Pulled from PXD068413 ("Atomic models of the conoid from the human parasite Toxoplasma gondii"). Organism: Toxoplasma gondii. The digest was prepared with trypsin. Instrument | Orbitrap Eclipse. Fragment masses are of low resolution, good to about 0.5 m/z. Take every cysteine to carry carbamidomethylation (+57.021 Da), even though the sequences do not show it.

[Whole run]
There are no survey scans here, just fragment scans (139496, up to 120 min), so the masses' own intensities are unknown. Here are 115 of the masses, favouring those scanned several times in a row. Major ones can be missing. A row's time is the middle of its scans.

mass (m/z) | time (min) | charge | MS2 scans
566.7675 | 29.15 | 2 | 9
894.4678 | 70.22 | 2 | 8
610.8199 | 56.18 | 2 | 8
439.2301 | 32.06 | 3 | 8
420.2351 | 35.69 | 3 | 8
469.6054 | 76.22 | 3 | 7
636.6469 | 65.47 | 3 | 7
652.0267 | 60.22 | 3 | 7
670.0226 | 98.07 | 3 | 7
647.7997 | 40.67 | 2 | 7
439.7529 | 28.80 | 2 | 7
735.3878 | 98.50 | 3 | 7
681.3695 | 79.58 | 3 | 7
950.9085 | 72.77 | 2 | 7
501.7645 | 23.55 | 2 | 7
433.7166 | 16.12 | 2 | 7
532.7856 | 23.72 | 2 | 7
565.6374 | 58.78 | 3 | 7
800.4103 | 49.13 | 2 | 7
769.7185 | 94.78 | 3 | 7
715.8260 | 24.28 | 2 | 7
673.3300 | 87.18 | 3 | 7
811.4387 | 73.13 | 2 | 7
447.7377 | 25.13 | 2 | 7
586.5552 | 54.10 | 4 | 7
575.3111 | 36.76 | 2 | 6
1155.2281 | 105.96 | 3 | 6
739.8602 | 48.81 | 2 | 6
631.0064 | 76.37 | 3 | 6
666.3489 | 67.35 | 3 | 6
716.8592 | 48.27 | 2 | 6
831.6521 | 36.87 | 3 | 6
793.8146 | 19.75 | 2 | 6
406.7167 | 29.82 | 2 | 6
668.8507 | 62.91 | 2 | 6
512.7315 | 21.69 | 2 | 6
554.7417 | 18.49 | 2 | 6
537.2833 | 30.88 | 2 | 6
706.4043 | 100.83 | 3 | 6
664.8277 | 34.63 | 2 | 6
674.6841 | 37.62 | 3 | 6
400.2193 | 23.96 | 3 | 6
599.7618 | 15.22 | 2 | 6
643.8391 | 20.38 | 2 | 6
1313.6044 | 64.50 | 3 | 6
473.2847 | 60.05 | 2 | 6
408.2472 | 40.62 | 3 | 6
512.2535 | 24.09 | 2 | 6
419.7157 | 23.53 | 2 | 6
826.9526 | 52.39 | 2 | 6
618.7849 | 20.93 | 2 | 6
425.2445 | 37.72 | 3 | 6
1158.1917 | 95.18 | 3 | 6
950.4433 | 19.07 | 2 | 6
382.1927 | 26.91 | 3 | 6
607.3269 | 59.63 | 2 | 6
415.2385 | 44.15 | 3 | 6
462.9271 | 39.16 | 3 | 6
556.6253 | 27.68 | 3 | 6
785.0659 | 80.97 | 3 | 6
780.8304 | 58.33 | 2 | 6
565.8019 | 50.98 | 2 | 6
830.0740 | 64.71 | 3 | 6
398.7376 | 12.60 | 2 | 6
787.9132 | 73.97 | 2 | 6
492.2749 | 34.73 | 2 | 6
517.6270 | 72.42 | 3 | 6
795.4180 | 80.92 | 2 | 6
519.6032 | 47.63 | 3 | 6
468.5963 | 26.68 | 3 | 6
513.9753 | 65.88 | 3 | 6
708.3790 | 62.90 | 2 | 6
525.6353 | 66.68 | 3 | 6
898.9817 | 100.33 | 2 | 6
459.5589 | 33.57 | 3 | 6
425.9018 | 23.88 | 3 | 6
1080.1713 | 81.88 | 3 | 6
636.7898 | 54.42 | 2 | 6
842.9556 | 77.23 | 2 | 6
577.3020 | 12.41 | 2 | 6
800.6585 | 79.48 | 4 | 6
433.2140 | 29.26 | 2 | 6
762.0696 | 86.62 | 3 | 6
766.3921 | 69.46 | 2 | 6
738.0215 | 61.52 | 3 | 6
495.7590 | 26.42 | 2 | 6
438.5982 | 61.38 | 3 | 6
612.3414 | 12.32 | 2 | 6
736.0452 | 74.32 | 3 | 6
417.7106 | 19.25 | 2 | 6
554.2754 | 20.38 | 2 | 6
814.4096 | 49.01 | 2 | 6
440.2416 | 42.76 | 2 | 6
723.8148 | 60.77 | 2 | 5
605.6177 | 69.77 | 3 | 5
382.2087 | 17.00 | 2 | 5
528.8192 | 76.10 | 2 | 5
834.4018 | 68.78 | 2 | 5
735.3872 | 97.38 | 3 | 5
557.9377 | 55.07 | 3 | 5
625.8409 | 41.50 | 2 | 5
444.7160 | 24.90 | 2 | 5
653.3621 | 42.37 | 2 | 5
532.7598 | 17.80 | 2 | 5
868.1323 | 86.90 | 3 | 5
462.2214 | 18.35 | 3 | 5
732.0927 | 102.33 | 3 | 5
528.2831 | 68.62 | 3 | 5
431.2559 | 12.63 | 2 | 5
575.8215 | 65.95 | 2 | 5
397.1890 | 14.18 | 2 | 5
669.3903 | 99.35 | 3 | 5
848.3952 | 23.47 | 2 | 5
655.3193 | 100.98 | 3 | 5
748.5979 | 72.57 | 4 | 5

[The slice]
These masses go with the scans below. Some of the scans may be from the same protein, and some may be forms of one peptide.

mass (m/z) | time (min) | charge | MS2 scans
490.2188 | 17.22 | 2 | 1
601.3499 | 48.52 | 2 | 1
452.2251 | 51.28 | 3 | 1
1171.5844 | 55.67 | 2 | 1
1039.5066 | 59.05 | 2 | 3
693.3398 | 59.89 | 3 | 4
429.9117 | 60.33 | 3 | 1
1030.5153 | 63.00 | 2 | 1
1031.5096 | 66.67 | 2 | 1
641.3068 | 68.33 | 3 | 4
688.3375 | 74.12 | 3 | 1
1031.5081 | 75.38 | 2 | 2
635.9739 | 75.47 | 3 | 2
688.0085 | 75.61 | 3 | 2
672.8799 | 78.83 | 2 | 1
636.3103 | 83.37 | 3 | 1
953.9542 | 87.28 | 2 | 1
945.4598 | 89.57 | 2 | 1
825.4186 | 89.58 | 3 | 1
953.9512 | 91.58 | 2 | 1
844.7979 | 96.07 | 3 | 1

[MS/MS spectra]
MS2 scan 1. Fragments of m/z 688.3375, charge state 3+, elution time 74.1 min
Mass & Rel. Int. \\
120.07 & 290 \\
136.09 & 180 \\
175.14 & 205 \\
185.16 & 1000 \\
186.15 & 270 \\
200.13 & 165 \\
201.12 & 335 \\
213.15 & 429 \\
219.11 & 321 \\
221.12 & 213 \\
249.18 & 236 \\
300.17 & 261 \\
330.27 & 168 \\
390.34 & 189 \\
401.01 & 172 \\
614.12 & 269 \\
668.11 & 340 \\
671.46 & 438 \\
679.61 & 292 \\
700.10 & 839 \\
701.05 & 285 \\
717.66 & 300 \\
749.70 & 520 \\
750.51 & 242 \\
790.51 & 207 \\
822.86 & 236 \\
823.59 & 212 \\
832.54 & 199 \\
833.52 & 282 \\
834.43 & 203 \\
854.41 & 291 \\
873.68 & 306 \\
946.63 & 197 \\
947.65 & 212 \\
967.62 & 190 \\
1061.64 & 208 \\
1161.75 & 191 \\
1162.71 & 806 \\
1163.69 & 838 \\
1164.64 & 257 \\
Interpretation: MSVTFVGN[Deamidated]STAIQEM[Oxidation]FKR
Confidence in the match: 90%
From: Tubulin beta chain (P10878)
Ions assigned: 175.14 y1; 854.41 y6; 967.62 y7; 614.12 y10²⁺; 671.46 y11²⁺; 700.10 y12²⁺; 749.70 y13²⁺; 822.86 y14²⁺; 873.68 y15²⁺; 219.11 b2; 201.12 b2-H2O; 300.17 b3-H2O; 120.07 F immonium

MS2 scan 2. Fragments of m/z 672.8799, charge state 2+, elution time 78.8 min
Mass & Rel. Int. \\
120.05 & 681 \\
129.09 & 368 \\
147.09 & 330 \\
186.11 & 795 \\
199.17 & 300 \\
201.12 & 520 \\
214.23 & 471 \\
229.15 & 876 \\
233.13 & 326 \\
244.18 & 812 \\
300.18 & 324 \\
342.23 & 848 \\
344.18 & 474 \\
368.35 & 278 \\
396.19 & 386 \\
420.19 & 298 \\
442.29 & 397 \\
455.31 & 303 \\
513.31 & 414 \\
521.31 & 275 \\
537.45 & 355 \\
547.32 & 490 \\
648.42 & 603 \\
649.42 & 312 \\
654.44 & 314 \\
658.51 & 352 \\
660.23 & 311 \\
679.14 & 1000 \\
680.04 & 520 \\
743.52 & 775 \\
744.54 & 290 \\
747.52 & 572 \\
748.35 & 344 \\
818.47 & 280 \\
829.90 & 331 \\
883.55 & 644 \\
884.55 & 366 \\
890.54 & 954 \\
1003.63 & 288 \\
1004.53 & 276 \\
Interpretation: DLLLFGSGQAVPK
Confidence in the match: 99%
From: Uncharacterized protein (TGME49_203760, S8F5U9)
Ions assigned: 147.09 y1; 244.18 y2; 300.18 y6²⁺; 743.52 y8; 890.54 y9; 1003.63 y10; 229.15 b2; 342.23 b3; 455.31 b4; 129.09 y1-H2O; 201.12 a2; 120.05 F immonium; 744.54 y8 M+1

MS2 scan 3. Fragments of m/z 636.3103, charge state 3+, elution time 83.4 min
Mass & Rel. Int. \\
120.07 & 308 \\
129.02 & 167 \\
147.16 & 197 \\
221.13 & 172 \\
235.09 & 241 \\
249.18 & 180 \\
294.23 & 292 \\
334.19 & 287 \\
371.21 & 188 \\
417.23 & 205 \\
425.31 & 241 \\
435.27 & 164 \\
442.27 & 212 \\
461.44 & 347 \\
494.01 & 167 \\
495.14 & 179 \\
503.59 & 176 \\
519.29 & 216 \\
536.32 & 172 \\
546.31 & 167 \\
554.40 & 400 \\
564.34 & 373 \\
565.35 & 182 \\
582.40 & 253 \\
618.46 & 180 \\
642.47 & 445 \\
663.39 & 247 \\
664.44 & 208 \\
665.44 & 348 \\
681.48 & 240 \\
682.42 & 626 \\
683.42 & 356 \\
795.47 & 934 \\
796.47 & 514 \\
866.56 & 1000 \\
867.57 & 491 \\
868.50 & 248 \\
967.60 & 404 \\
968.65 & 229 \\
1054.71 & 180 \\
Interpretation: M[Oxidation]SVTFVGNSTAIQEMFK as its M+1 isotope
Confidence in the match: 99%
From: Tubulin beta chain (P10878)
Ions assigned: 147.16 y1; 294.23 y2; 425.31 y3; 554.40 y4; 682.42 y5; 795.47 y6; 866.56 y7; 967.60 y8; 1054.71 y9; 235.09 b2; 334.19 b3; 435.27 b4; 582.40 b5; 681.48 b6; 536.32 y4-H2O; 417.23 b4-H2O; 564.34 b5-H2O; 461.44 b9-H2O²⁺; 120.07 F immonium; 565.35 b5-H2O M+1; 683.42 y5 M+1; 796.47 y6 M+1; 867.57 y7 M+1; 968.65 y8 M+1

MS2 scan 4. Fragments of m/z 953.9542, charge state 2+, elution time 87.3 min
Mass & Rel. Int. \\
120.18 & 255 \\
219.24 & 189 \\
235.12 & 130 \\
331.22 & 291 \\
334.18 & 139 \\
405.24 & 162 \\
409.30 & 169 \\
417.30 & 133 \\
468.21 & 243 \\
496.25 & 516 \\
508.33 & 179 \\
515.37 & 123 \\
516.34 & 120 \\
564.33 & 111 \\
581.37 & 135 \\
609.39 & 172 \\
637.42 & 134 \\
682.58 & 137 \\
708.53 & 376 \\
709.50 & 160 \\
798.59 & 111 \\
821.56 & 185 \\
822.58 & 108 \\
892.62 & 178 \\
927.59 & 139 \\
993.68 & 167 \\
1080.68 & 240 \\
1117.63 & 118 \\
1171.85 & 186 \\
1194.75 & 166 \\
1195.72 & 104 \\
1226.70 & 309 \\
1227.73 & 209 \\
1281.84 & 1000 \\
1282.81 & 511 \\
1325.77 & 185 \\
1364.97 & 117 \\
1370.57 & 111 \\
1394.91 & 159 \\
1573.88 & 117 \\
Interpretation: M[Oxidation]SVTFVGN[Deamidated]STAIQEMFK
Confidence in the match: 55%
From: Tubulin beta chain (P10878), if the peptide is right
Ions assigned: 682.58 y5; 1226.70 y11; 1325.77 y12; 1573.88 y14; 235.12 b2; 334.18 b3; 417.30 b4-H2O; 564.33 b5-H2O; 1227.73 y11 M+1

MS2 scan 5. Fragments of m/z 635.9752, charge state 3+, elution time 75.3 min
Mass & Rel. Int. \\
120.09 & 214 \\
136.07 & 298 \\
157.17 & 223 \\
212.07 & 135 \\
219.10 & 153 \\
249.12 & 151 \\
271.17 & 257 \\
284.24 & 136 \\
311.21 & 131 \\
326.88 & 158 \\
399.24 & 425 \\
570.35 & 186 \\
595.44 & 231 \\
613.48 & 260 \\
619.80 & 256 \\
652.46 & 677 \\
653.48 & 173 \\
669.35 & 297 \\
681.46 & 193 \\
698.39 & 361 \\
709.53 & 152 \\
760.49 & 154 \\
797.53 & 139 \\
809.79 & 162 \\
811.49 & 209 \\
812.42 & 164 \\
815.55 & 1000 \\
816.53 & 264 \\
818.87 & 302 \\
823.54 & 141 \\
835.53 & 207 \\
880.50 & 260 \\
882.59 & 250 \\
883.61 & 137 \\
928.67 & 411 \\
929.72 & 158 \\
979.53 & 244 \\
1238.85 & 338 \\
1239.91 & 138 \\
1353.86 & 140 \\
Interpretation: MSVTFVGNSTAIQEM[Oxidation]FK
Confidence in the match: 90%
From: Tubulin beta chain (P10878)
Ions assigned: 570.35 y4; 698.39 y5; 811.49 y6; 882.59 y7; 219.10 b2; 880.50 b16²⁺; 681.46 y5-NH3; 835.53 y15-H2O²⁺; 120.09 F immonium; 883.61 y7 M+1

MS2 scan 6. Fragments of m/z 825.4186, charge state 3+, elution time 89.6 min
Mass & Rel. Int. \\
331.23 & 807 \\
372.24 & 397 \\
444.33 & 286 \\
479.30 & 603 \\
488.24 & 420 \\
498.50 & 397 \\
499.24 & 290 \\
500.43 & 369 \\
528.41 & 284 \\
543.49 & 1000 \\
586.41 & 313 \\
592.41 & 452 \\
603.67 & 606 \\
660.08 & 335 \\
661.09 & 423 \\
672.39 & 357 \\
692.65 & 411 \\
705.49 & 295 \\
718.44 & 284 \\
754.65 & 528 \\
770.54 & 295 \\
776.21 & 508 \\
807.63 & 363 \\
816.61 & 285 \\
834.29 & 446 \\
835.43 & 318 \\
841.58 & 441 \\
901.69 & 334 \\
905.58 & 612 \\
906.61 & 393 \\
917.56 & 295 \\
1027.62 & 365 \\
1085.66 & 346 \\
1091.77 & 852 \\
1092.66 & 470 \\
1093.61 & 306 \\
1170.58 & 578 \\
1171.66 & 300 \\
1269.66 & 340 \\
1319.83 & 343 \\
Interpretation: not identified

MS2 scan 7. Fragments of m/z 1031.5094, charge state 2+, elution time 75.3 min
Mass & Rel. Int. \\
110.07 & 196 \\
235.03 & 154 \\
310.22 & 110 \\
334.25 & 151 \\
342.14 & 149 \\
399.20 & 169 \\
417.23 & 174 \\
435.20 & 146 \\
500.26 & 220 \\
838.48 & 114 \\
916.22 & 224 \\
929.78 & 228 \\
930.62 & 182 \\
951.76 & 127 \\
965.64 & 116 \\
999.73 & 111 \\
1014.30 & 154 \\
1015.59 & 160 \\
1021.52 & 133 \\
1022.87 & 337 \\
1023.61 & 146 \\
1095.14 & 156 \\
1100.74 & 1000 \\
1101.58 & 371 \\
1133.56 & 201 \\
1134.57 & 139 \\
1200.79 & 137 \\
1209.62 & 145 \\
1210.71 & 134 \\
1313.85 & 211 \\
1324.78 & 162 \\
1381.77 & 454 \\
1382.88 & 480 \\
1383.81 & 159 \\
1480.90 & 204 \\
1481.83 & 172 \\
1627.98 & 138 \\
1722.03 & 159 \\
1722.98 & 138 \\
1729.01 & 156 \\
Interpretation: M[Oxidation]SVTFVGNSTAIQEMFKR
Confidence in the match: 99%
From: Tubulin beta chain (P10878)
Ions assigned: 838.48 y6; 951.76 y7; 1210.71 y10; 1324.78 y11; 1381.77 y12; 1480.90 y13; 1627.98 y14; 1729.01 y15; 334.25 b3; 435.20 b4; 1481.83 b14; 417.23 b4-H2O; 1022.87 prec-H2O²⁺; 1382.88 y12 M+1

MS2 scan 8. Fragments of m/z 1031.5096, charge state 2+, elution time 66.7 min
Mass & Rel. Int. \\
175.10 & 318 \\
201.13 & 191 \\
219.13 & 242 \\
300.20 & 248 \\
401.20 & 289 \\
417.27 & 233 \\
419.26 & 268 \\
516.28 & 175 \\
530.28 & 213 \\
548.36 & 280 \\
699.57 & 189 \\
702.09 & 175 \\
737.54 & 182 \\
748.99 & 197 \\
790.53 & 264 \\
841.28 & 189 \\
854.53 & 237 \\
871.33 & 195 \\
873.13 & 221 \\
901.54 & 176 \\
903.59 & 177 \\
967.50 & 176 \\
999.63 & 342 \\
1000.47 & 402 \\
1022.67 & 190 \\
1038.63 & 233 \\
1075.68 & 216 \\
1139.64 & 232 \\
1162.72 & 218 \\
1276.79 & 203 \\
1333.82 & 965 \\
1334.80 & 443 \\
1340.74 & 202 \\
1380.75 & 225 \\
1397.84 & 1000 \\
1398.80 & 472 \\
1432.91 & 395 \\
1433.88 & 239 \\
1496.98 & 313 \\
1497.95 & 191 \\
Compared with scan 1, this peptide measures about 0.99 Da lighter. The peaks in common include that scan's b2, y1, y6 and y7.
Interpretation: MSVTFVGNSTAIQEM[Oxidation]FKR
Confidence in the match: 99%
From: Tubulin beta chain (P10878)
Ions assigned: 175.10 y1; 854.53 y6; 967.50 y7; 1038.63 y8; 1139.64 y9; 1340.74 y11; 1397.84 y12; 699.57 y12²⁺; 1496.98 y13; 748.99 y13²⁺; 873.13 y15²⁺; 219.13 b2; 419.26 b4; 1380.75 y12-NH3; 201.13 b2-H2O; 300.20 b3-H2O; 401.20 b4-H2O; 548.36 b5-H2O; 1022.67 prec-H2O²⁺; 1398.80 y12 M+1; 1497.95 y13 M+1

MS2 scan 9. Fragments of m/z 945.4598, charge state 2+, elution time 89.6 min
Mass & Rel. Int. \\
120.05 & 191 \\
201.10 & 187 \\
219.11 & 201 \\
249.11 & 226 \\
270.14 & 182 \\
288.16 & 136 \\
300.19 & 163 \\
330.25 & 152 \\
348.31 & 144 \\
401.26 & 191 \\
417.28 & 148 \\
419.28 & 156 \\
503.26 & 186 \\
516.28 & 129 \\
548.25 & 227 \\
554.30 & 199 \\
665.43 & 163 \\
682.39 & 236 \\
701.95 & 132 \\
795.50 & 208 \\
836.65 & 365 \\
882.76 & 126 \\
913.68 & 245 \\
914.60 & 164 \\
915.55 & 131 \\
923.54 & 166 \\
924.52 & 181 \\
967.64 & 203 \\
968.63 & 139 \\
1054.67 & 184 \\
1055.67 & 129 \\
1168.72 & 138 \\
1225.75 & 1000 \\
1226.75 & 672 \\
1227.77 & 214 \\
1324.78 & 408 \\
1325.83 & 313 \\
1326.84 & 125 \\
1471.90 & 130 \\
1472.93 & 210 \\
Against scan 5, this peptide measures about 16.00 Da lighter. The peaks in common include that scan's b2. Shifted by that mass: scan 5's y4 to 554.30, y5 to 682.39, y6 to 795.50.
Interpretation: MSVTFVGNSTAIQEMFK
Confidence in the match: 99%
From: Tubulin beta chain (P10878)
Ions assigned: 554.30 y4; 682.39 y5; 795.50 y6; 967.64 y8; 1054.67 y9; 1168.72 y10; 1225.75 y11; 1324.78 y12; 1471.90 y13; 836.65 y15²⁺; 219.11 b2; 419.28 b4; 665.43 b6; 923.54 b9; 201.10 b2-H2O; 300.19 b3-H2O; 401.26 b4-H2O; 548.25 b5-H2O; 120.05 F immonium; 968.63 y8 M+1; 1055.67 y9 M+1; 1226.75 y11 M+1; 1325.83 y12 M+1

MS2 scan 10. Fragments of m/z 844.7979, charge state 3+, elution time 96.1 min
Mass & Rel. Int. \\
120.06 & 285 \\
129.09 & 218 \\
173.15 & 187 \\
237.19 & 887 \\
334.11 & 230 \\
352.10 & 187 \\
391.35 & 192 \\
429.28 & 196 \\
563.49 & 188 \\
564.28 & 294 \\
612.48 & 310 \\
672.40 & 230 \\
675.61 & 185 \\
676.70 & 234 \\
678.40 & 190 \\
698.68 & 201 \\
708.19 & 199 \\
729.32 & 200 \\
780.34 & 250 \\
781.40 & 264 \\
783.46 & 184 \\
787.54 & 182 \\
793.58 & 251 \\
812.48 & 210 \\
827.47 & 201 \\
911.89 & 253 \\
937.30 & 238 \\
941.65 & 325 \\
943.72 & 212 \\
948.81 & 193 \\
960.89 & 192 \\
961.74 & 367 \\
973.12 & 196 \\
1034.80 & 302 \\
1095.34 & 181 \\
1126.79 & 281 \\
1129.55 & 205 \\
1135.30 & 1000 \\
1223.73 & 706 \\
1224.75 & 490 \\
Interpretation: TYSLFVNSVGLKPPPFLPAVEEK
Confidence in the match: 90%
From: WD domain, G-beta repeat-containing protein (TGME49_218420, S8G8T4)
Ions assigned: 672.40 y6; 1126.79 y10; 1223.73 y11; 676.70 y12²⁺; 911.89 y17²⁺; 1034.80 y19²⁺; 352.10 b3; 1129.55 b21²⁺; 334.11 b3-H2O; 237.19 a2; 564.28 y10²⁺ or y16-H2O³⁺; 612.48 b5 or y11²⁺; 120.06 F immonium; 1224.75 y11 M+1

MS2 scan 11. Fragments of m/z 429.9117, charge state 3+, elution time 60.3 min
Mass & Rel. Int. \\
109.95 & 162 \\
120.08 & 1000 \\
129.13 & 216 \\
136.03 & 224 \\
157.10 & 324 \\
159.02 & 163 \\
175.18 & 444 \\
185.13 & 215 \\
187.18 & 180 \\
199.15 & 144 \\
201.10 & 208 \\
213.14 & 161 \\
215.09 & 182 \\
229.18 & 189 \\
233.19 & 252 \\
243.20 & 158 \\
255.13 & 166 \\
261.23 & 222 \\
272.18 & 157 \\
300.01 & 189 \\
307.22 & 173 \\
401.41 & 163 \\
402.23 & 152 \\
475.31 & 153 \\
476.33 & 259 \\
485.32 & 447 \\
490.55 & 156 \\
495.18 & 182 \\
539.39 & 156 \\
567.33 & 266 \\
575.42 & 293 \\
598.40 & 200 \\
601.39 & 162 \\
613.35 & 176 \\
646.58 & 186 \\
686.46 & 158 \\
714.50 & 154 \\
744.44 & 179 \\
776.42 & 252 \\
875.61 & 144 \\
Interpretation: LSVLVYHGPFR
Confidence in the match: 98%
From: SWI2/SNF2-containing protein RAD16 (RAD16, S8GFC4)
Ions assigned: 175.18 y1; 476.33 y4; 613.35 y5; 307.22 y5²⁺; 776.42 y6; 875.61 y7; 201.10 b2; 157.10 y1-H2O; 272.18 a3; 109.95 H immonium; 120.08 F immonium; 136.03 Y immonium

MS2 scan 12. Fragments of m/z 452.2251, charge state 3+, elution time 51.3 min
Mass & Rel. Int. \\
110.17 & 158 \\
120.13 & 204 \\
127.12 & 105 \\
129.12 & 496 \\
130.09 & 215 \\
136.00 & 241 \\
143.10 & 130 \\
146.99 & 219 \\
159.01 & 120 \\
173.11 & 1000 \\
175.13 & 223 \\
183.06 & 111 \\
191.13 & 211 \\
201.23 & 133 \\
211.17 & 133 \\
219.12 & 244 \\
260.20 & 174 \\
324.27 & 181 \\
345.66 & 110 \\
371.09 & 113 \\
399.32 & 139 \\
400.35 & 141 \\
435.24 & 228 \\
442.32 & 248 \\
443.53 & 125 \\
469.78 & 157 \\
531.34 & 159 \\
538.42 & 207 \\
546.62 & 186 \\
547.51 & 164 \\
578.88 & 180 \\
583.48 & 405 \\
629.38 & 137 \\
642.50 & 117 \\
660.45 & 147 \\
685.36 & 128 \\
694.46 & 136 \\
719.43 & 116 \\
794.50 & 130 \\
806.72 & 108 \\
Interpretation: no reliable match

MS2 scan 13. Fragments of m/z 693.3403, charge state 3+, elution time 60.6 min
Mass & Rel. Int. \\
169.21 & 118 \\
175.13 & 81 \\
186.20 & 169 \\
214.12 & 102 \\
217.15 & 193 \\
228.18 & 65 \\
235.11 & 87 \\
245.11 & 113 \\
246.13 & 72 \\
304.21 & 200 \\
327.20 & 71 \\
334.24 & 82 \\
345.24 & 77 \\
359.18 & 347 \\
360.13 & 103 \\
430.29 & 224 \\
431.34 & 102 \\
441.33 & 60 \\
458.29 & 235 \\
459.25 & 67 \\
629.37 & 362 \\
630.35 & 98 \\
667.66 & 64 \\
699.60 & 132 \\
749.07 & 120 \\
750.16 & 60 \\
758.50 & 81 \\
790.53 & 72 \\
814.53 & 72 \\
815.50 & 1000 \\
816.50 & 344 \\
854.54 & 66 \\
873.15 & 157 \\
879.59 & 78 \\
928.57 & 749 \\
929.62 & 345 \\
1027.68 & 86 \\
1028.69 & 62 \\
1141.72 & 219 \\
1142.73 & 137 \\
Against scan 8, this peptide measures about 15.99 Da heavier. Shared peaks include scan 8's y1, y6, y12²⁺, y13²⁺ and y15²⁺. Moved by the same mass: scan 8's b2 to 235.11.
Interpretation: M[Oxidation]SVTFVGNSTAIQEM[Oxidation]FKR
Confidence in the match: 90%
From: Tubulin beta chain (P10878)
Ions assigned: 175.13 y1; 854.54 y6; 699.60 y12²⁺; 749.07 y13²⁺; 873.15 y15²⁺; 235.11 b2; 334.24 b3; 217.15 b2-H2O; 879.59 b16-H2O²⁺

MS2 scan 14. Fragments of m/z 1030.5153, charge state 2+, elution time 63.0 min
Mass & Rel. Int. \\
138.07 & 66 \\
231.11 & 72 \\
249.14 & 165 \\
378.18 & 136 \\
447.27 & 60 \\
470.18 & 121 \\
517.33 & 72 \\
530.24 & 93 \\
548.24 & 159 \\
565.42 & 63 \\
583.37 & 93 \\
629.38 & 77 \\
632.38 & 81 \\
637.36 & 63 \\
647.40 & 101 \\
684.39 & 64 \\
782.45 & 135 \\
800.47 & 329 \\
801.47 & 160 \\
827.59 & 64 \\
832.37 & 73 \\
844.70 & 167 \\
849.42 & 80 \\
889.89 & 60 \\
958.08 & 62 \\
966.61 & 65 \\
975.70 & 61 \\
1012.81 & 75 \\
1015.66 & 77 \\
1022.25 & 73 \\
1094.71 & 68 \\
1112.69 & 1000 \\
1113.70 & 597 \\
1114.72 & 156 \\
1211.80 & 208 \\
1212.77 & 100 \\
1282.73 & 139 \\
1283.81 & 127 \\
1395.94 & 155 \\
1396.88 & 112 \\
Interpretation: M[Oxidation]TESTVLAVPSQPADADLAK
Confidence in the match: 99%
From: WD domain, G-beta repeat-containing protein (TGME49_218420, S8G8T4)
Ions assigned: 517.33 y5; 632.38 y6; 800.47 y8; 1015.66 y10; 1112.69 y11; 1211.80 y12; 1282.73 y13; 1395.94 y14; 249.14 b2; 378.18 b3; 849.42 b8; 782.45 y8-H2O; 1094.71 y11-H2O; 231.11 b2-H2O; 447.27 b4-H2O; 548.24 b5-H2O; 647.40 b6-H2O; 832.37 b8-NH3; 637.36 a6; 801.47 y8 M+1; 1113.70 y11 M+1; 1212.77 y12 M+1; 1283.81 y13 M+1; 1396.88 y14 M+1

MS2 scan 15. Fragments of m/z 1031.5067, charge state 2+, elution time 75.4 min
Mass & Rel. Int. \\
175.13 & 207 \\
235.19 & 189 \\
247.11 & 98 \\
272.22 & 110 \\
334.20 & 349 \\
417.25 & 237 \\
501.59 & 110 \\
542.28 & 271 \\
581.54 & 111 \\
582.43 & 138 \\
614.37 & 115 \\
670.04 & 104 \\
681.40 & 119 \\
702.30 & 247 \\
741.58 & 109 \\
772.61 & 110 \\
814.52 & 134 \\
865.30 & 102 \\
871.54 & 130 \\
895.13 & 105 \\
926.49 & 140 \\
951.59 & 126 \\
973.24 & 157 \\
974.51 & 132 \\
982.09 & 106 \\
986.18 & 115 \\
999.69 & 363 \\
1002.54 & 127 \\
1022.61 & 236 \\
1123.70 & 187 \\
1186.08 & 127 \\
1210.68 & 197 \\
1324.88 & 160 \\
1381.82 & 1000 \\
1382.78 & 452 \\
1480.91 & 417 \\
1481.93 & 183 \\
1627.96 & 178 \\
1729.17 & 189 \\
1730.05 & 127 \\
The same precursor as scan 7 and at about the same time. The peaks in common include scan 7's b3, y7, y10, y11, y12, y13, y14 and y15.
Interpretation: M[Oxidation]SVTFVGNSTAIQEMFKR
Confidence in the match: 99%
From: Tubulin beta chain (P10878)
Ions assigned: 175.13 y1; 581.54 y4; 951.59 y7; 1123.70 y9; 1210.68 y10; 1324.88 y11; 1381.82 y12; 1480.91 y13; 1627.96 y14; 814.52 y14²⁺; 1729.17 y15; 865.30 y15²⁺; 235.19 b2; 334.20 b3; 582.43 b5; 681.40 b6; 417.25 b4-H2O; 1382.78 y12 M+1; 1730.05 y15 M+1

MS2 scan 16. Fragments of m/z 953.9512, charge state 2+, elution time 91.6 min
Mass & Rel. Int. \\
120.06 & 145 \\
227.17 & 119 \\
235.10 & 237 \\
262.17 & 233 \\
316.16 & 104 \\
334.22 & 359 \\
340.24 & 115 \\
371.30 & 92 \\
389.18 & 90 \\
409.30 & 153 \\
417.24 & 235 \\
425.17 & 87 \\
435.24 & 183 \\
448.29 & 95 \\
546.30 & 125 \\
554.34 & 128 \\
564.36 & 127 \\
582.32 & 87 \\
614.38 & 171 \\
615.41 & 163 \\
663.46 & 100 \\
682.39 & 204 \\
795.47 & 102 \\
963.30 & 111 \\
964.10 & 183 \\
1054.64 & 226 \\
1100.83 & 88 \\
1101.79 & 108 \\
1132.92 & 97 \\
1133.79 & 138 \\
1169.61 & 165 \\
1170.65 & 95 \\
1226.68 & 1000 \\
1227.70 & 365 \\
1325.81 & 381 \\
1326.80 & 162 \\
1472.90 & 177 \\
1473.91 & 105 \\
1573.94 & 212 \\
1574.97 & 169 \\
Relative to scan 9, the neutral mass is about 16.98 Da heavier. Recurring here: scan 9's y4, y5, y6 and y9.
Interpretation: M[Oxidation]SVTFVGN[Deamidated]STAIQEMFK
Confidence in the match: 98%
From: Tubulin beta chain (P10878)
Ions assigned: 425.17 y3; 554.34 y4; 682.39 y5; 795.47 y6; 1054.64 y9; 1169.61 y10; 1226.68 y11; 1325.81 y12; 1472.90 y13; 1573.94 y14; 235.10 b2; 334.22 b3; 435.24 b4; 582.32 b5; 316.16 b3-H2O; 417.24 b4-H2O; 564.36 b5-H2O; 663.46 b6-H2O or y12²⁺; 1170.65 y10 M+1; 1227.70 y11 M+1; 1326.80 y12 M+1; 1473.91 y13 M+1; 1574.97 y14 M+1

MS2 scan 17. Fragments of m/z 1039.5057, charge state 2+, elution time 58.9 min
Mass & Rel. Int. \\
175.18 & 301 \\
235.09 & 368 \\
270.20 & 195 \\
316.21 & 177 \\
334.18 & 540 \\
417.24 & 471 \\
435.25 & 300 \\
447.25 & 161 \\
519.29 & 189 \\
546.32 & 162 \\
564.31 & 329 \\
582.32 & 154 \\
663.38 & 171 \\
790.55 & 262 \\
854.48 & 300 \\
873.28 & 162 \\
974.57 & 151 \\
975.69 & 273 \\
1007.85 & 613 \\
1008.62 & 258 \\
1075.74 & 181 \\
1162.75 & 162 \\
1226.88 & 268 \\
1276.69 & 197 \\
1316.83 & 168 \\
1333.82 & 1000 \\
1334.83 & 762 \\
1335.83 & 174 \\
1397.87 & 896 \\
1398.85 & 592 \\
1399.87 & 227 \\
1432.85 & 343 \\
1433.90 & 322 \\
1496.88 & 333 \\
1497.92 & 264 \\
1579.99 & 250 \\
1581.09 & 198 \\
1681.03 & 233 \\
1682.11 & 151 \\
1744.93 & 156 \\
Same neutral mass as scan 13, at another charge, but 2 min earlier. The peaks in common include scan 13's b2, b3, y1, y6 and y15²⁺.
Interpretation: M[Oxidation]SVTFVGNSTAIQEM[Oxidation]FKR
Confidence in the match: 90%
From: Tubulin beta chain (P10878)
Ions assigned: 175.18 y1; 854.48 y6; 1397.87 y12; 1496.88 y13; 1744.93 y15; 873.28 y15²⁺; 235.09 b2; 334.18 b3; 435.25 b4; 582.32 b5; 316.21 b3-H2O; 417.24 b4-H2O; 564.31 b5-H2O; 663.38 b6-H2O; 1398.85 y12 M+1; 1497.92 y13 M+1

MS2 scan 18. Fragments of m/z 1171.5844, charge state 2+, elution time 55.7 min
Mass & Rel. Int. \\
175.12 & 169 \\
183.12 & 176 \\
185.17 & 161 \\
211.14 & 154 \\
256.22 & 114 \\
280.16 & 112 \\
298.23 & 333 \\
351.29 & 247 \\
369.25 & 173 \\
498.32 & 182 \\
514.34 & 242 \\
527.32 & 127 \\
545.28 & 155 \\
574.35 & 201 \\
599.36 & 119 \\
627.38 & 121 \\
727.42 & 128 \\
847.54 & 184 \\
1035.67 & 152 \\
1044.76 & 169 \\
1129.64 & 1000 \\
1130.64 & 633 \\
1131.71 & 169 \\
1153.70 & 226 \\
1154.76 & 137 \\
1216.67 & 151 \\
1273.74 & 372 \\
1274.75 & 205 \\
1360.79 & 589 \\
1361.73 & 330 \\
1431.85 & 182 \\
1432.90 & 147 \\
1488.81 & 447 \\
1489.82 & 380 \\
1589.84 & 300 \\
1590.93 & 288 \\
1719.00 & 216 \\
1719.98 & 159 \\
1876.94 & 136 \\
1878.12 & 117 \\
Interpretation: ALAPLSAETGASGSPGGASGESGALAR
Confidence in the match: 99%
From: WD domain, G-beta repeat-containing protein (TGME49_218420, S8G8T4)
Ions assigned: 175.12 y1; 574.35 y6; 847.54 y9; 1129.64 y13; 1216.67 y14; 1273.74 y15; 1360.79 y16; 1431.85 y17; 1488.81 y18; 1589.84 y19; 1719.00 y20; 1876.94 y22; 185.17 b2; 256.22 b3; 1130.64 y13 M+1; 1274.75 y15 M+1; 1361.73 y16 M+1; 1432.90 y17 M+1; 1489.82 y18 M+1; 1590.93 y19 M+1; 1719.98 y20 M+1; 1878.12 y22 M+1

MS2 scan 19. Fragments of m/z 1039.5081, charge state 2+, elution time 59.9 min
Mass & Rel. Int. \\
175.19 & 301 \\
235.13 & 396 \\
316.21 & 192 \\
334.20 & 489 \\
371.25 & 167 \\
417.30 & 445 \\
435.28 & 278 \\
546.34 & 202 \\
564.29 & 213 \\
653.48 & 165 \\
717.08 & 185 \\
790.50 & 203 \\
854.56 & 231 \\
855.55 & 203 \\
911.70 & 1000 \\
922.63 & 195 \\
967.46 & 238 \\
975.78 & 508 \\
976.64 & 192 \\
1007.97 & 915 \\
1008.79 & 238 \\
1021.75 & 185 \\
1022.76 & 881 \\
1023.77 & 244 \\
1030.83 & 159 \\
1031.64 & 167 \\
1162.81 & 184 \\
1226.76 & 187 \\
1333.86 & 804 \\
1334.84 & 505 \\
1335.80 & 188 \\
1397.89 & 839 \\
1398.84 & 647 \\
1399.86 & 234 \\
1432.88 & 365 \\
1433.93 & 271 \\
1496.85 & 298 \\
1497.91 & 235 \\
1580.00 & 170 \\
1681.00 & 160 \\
The same neutral mass as scan 13, at another charge. The peaks in common include scan 13's b2, b3, y1 and y6.
Interpretation: M[Oxidation]SVTFVGNSTAIQEM[Oxidation]FKR
Confidence in the match: 99%
From: Tubulin beta chain (P10878)
Ions assigned: 175.19 y1; 854.56 y6; 967.46 y7; 1226.76 y10; 1397.89 y12; 1496.85 y13; 922.63 y16²⁺; 235.13 b2; 334.20 b3; 435.28 b4; 316.21 b3-H2O; 417.30 b4-H2O; 564.29 b5-H2O; 653.48 a6; 1030.83 prec-H2O²⁺; 1398.84 y12 M+1; 1497.91 y13 M+1

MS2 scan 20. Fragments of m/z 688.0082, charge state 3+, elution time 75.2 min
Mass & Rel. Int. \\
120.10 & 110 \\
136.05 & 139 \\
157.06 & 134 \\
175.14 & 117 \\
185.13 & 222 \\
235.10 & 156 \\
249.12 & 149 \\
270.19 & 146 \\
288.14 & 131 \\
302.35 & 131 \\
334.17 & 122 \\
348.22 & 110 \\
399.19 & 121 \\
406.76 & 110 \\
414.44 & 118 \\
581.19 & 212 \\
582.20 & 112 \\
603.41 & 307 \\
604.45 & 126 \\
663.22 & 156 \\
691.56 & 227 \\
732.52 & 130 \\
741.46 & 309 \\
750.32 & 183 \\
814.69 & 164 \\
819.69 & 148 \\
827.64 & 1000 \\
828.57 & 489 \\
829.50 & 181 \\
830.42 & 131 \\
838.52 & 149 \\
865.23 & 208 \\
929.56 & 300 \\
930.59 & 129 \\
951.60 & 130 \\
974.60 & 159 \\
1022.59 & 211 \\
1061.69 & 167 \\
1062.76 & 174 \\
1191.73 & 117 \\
Same neutral mass as scan 7, at another charge and at about the same time. Shared peaks include that scan's b3, y6 and y7.
Interpretation: M[Oxidation]SVTFVGNSTAIQEMFKR
Confidence in the match: 99%
From: Tubulin beta chain (P10878)
Ions assigned: 175.14 y1; 581.19 y4; 838.52 y6; 951.60 y7; 1022.59 y8; 691.56 y12²⁺; 814.69 y14²⁺; 865.23 y15²⁺; 235.10 b2; 334.17 b3; 157.06 y1-H2O; 663.22 y11²⁺ or b6-H2O; 120.10 F immonium

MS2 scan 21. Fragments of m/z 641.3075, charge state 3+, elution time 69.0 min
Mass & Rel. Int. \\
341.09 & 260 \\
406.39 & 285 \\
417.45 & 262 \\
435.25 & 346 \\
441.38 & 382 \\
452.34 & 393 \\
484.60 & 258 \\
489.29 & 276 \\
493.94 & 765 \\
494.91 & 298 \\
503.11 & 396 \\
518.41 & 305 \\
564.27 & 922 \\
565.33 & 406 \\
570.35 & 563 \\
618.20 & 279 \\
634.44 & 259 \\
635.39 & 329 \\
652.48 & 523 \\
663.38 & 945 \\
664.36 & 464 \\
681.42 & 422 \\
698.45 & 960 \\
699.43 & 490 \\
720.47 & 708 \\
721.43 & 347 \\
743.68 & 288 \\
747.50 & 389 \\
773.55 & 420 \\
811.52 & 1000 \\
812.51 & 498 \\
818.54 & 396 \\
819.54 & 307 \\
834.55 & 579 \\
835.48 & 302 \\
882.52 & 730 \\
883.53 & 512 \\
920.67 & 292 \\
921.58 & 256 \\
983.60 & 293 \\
Compared with scan 5, this peptide measures about 16.00 Da heavier. Recurring here: that scan's y4, y5, y6 and y7.
Interpretation: M[Oxidation]SVTFVGNSTAIQEM[Oxidation]FK
Confidence in the match: 99%
From: Tubulin beta chain (P10878)
Ions assigned: 441.38 y3; 570.35 y4; 698.45 y5; 811.52 y6; 406.39 y6²⁺; 882.52 y7; 983.60 y8; 435.25 b4; 681.42 b6; 663.38 b6-H2O; 635.39 prec-H2O³⁺; 664.36 b6-H2O M+1; 699.43 y5 M+1; 812.51 y6 M+1; 883.53 y7 M+1

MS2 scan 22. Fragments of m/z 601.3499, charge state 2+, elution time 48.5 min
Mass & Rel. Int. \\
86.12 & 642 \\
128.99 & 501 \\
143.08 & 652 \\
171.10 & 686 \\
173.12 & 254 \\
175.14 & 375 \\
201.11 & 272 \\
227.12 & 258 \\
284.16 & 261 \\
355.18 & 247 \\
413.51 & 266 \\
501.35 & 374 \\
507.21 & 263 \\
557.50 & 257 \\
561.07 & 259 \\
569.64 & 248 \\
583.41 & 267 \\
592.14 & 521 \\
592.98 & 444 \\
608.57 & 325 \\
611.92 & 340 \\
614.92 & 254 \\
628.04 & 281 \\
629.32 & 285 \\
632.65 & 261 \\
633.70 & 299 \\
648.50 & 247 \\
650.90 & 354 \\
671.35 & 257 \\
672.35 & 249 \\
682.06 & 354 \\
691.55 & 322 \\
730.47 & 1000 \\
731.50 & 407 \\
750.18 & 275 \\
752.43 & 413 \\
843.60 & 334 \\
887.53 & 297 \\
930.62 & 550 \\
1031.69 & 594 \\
Interpretation: AVTSLTQAIAAR
Confidence in the match: 99%
From: Uncharacterized protein (TGME49_203760, S8F5U9)
Ions assigned: 175.14 y1; 501.35 y5; 629.32 y6; 730.47 y7; 843.60 y8; 930.62 y9; 1031.69 y10; 171.10 b2; 413.51 y8-H2O²⁺; 143.08 a2; 592.14 prec-H2O²⁺; 86.12 L/I immonium; 731.50 y7 M+1

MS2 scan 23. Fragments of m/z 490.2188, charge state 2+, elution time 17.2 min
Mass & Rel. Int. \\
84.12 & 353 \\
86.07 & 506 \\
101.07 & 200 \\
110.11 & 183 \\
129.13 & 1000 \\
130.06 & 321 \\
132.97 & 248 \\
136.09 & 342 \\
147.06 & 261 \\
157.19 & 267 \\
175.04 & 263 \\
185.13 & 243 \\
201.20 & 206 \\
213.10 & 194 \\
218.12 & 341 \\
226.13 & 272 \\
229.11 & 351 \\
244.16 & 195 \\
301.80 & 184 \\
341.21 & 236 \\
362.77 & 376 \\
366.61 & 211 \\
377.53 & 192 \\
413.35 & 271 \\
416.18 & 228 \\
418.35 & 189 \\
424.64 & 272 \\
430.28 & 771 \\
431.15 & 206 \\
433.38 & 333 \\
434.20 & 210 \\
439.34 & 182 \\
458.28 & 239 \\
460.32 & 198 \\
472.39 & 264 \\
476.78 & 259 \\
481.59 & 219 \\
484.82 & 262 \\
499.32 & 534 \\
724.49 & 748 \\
Interpretation: AGCNFPDKA
Confidence in the match: 90%
From: Glycolipid transfer protein GLTP (GLTP, A0A125YWQ2)
Ions assigned: 218.12 y2; 430.28 y4; 129.13 b2; 201.20 y2-NH3; 101.07 a2; 481.59 prec-H2O²⁺; 431.15 y4 M+1

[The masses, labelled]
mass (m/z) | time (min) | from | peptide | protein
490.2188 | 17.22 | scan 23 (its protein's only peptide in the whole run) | AGCNFPDKA | GLTP (rests on one peptide)
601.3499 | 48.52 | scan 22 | AVTSLTQAIAAR | Uncharacterized protein (S8F5U9)
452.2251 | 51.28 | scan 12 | no label | -
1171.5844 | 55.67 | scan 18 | ALAPLSAETGASGSPGGASGESGALAR | WD domain, G-beta repeat-containing protein (S8G8T4)
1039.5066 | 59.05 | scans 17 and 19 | M[Oxidation]SVTFVGNSTAIQEM[Oxidation]FKR | Tubulin beta chain (P10878)
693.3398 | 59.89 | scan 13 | M[Oxidation]SVTFVGNSTAIQEM[Oxidation]FKR | Tubulin beta chain (P10878)
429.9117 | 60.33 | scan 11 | LSVLVYHGPFR | RAD16
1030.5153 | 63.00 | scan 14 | M[Oxidation]TESTVLAVPSQPADADLAK | WD domain, G-beta repeat-containing protein (S8G8T4)
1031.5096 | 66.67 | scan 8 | MSVTFVGNSTAIQEM[Oxidation]FKR | Tubulin beta chain (P10878)
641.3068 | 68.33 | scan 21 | M[Oxidation]SVTFVGNSTAIQEM[Oxidation]FK | Tubulin beta chain (P10878)
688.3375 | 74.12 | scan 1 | MSVTFVGN[Deamidated]STAIQEM[Oxidation]FKR | Tubulin beta chain (P10878)
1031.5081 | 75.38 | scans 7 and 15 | M[Oxidation]SVTFVGNSTAIQEMFKR | Tubulin beta chain (P10878)
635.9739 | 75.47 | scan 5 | MSVTFVGNSTAIQEM[Oxidation]FK | Tubulin beta chain (P10878)
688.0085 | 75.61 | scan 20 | M[Oxidation]SVTFVGNSTAIQEMFKR | Tubulin beta chain (P10878)
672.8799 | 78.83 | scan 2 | DLLLFGSGQAVPK | Uncharacterized protein (S8F5U9)
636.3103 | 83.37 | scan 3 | M[Oxidation]SVTFVGNSTAIQEMFK as its M+1 isotope | Tubulin beta chain (P10878)
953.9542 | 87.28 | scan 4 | M[Oxidation]SVTFVGN[Deamidated]STAIQEMFK (uncertain) | Tubulin beta chain (P10878), if the peptide is right
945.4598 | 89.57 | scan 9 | MSVTFVGNSTAIQEMFK | Tubulin beta chain (P10878)
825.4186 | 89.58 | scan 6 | no label | -
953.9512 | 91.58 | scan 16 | M[Oxidation]SVTFVGN[Deamidated]STAIQEMFK | Tubulin beta chain (P10878)
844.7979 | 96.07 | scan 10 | TYSLFVNSVGLKPPPFLPAVEEK | WD domain, G-beta repeat-containing protein (S8G8T4)

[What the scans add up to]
- Scans 1, 3, 5, 7, 8, 9, 13, 15, 16, 17, 19, 20 and 21: 2 peptides of Tubulin beta chain (P10878). These scans cover residues 363-380 of its 449 residues. Scan 4 may belong here too.
- Scans 2 and 22: 2 peptides of Uncharacterized protein (TGME49_203760, S8F5U9). These scans cover residues 256-267 and 557-569 of its 1396 residues.
- Scans 10, 14 and 18: 3 peptides of WD domain, G-beta repeat-containing protein (TGME49_218420, S8G8T4). These scans cover residues 46-68, 127-146 and 200-226 of its 576 residues.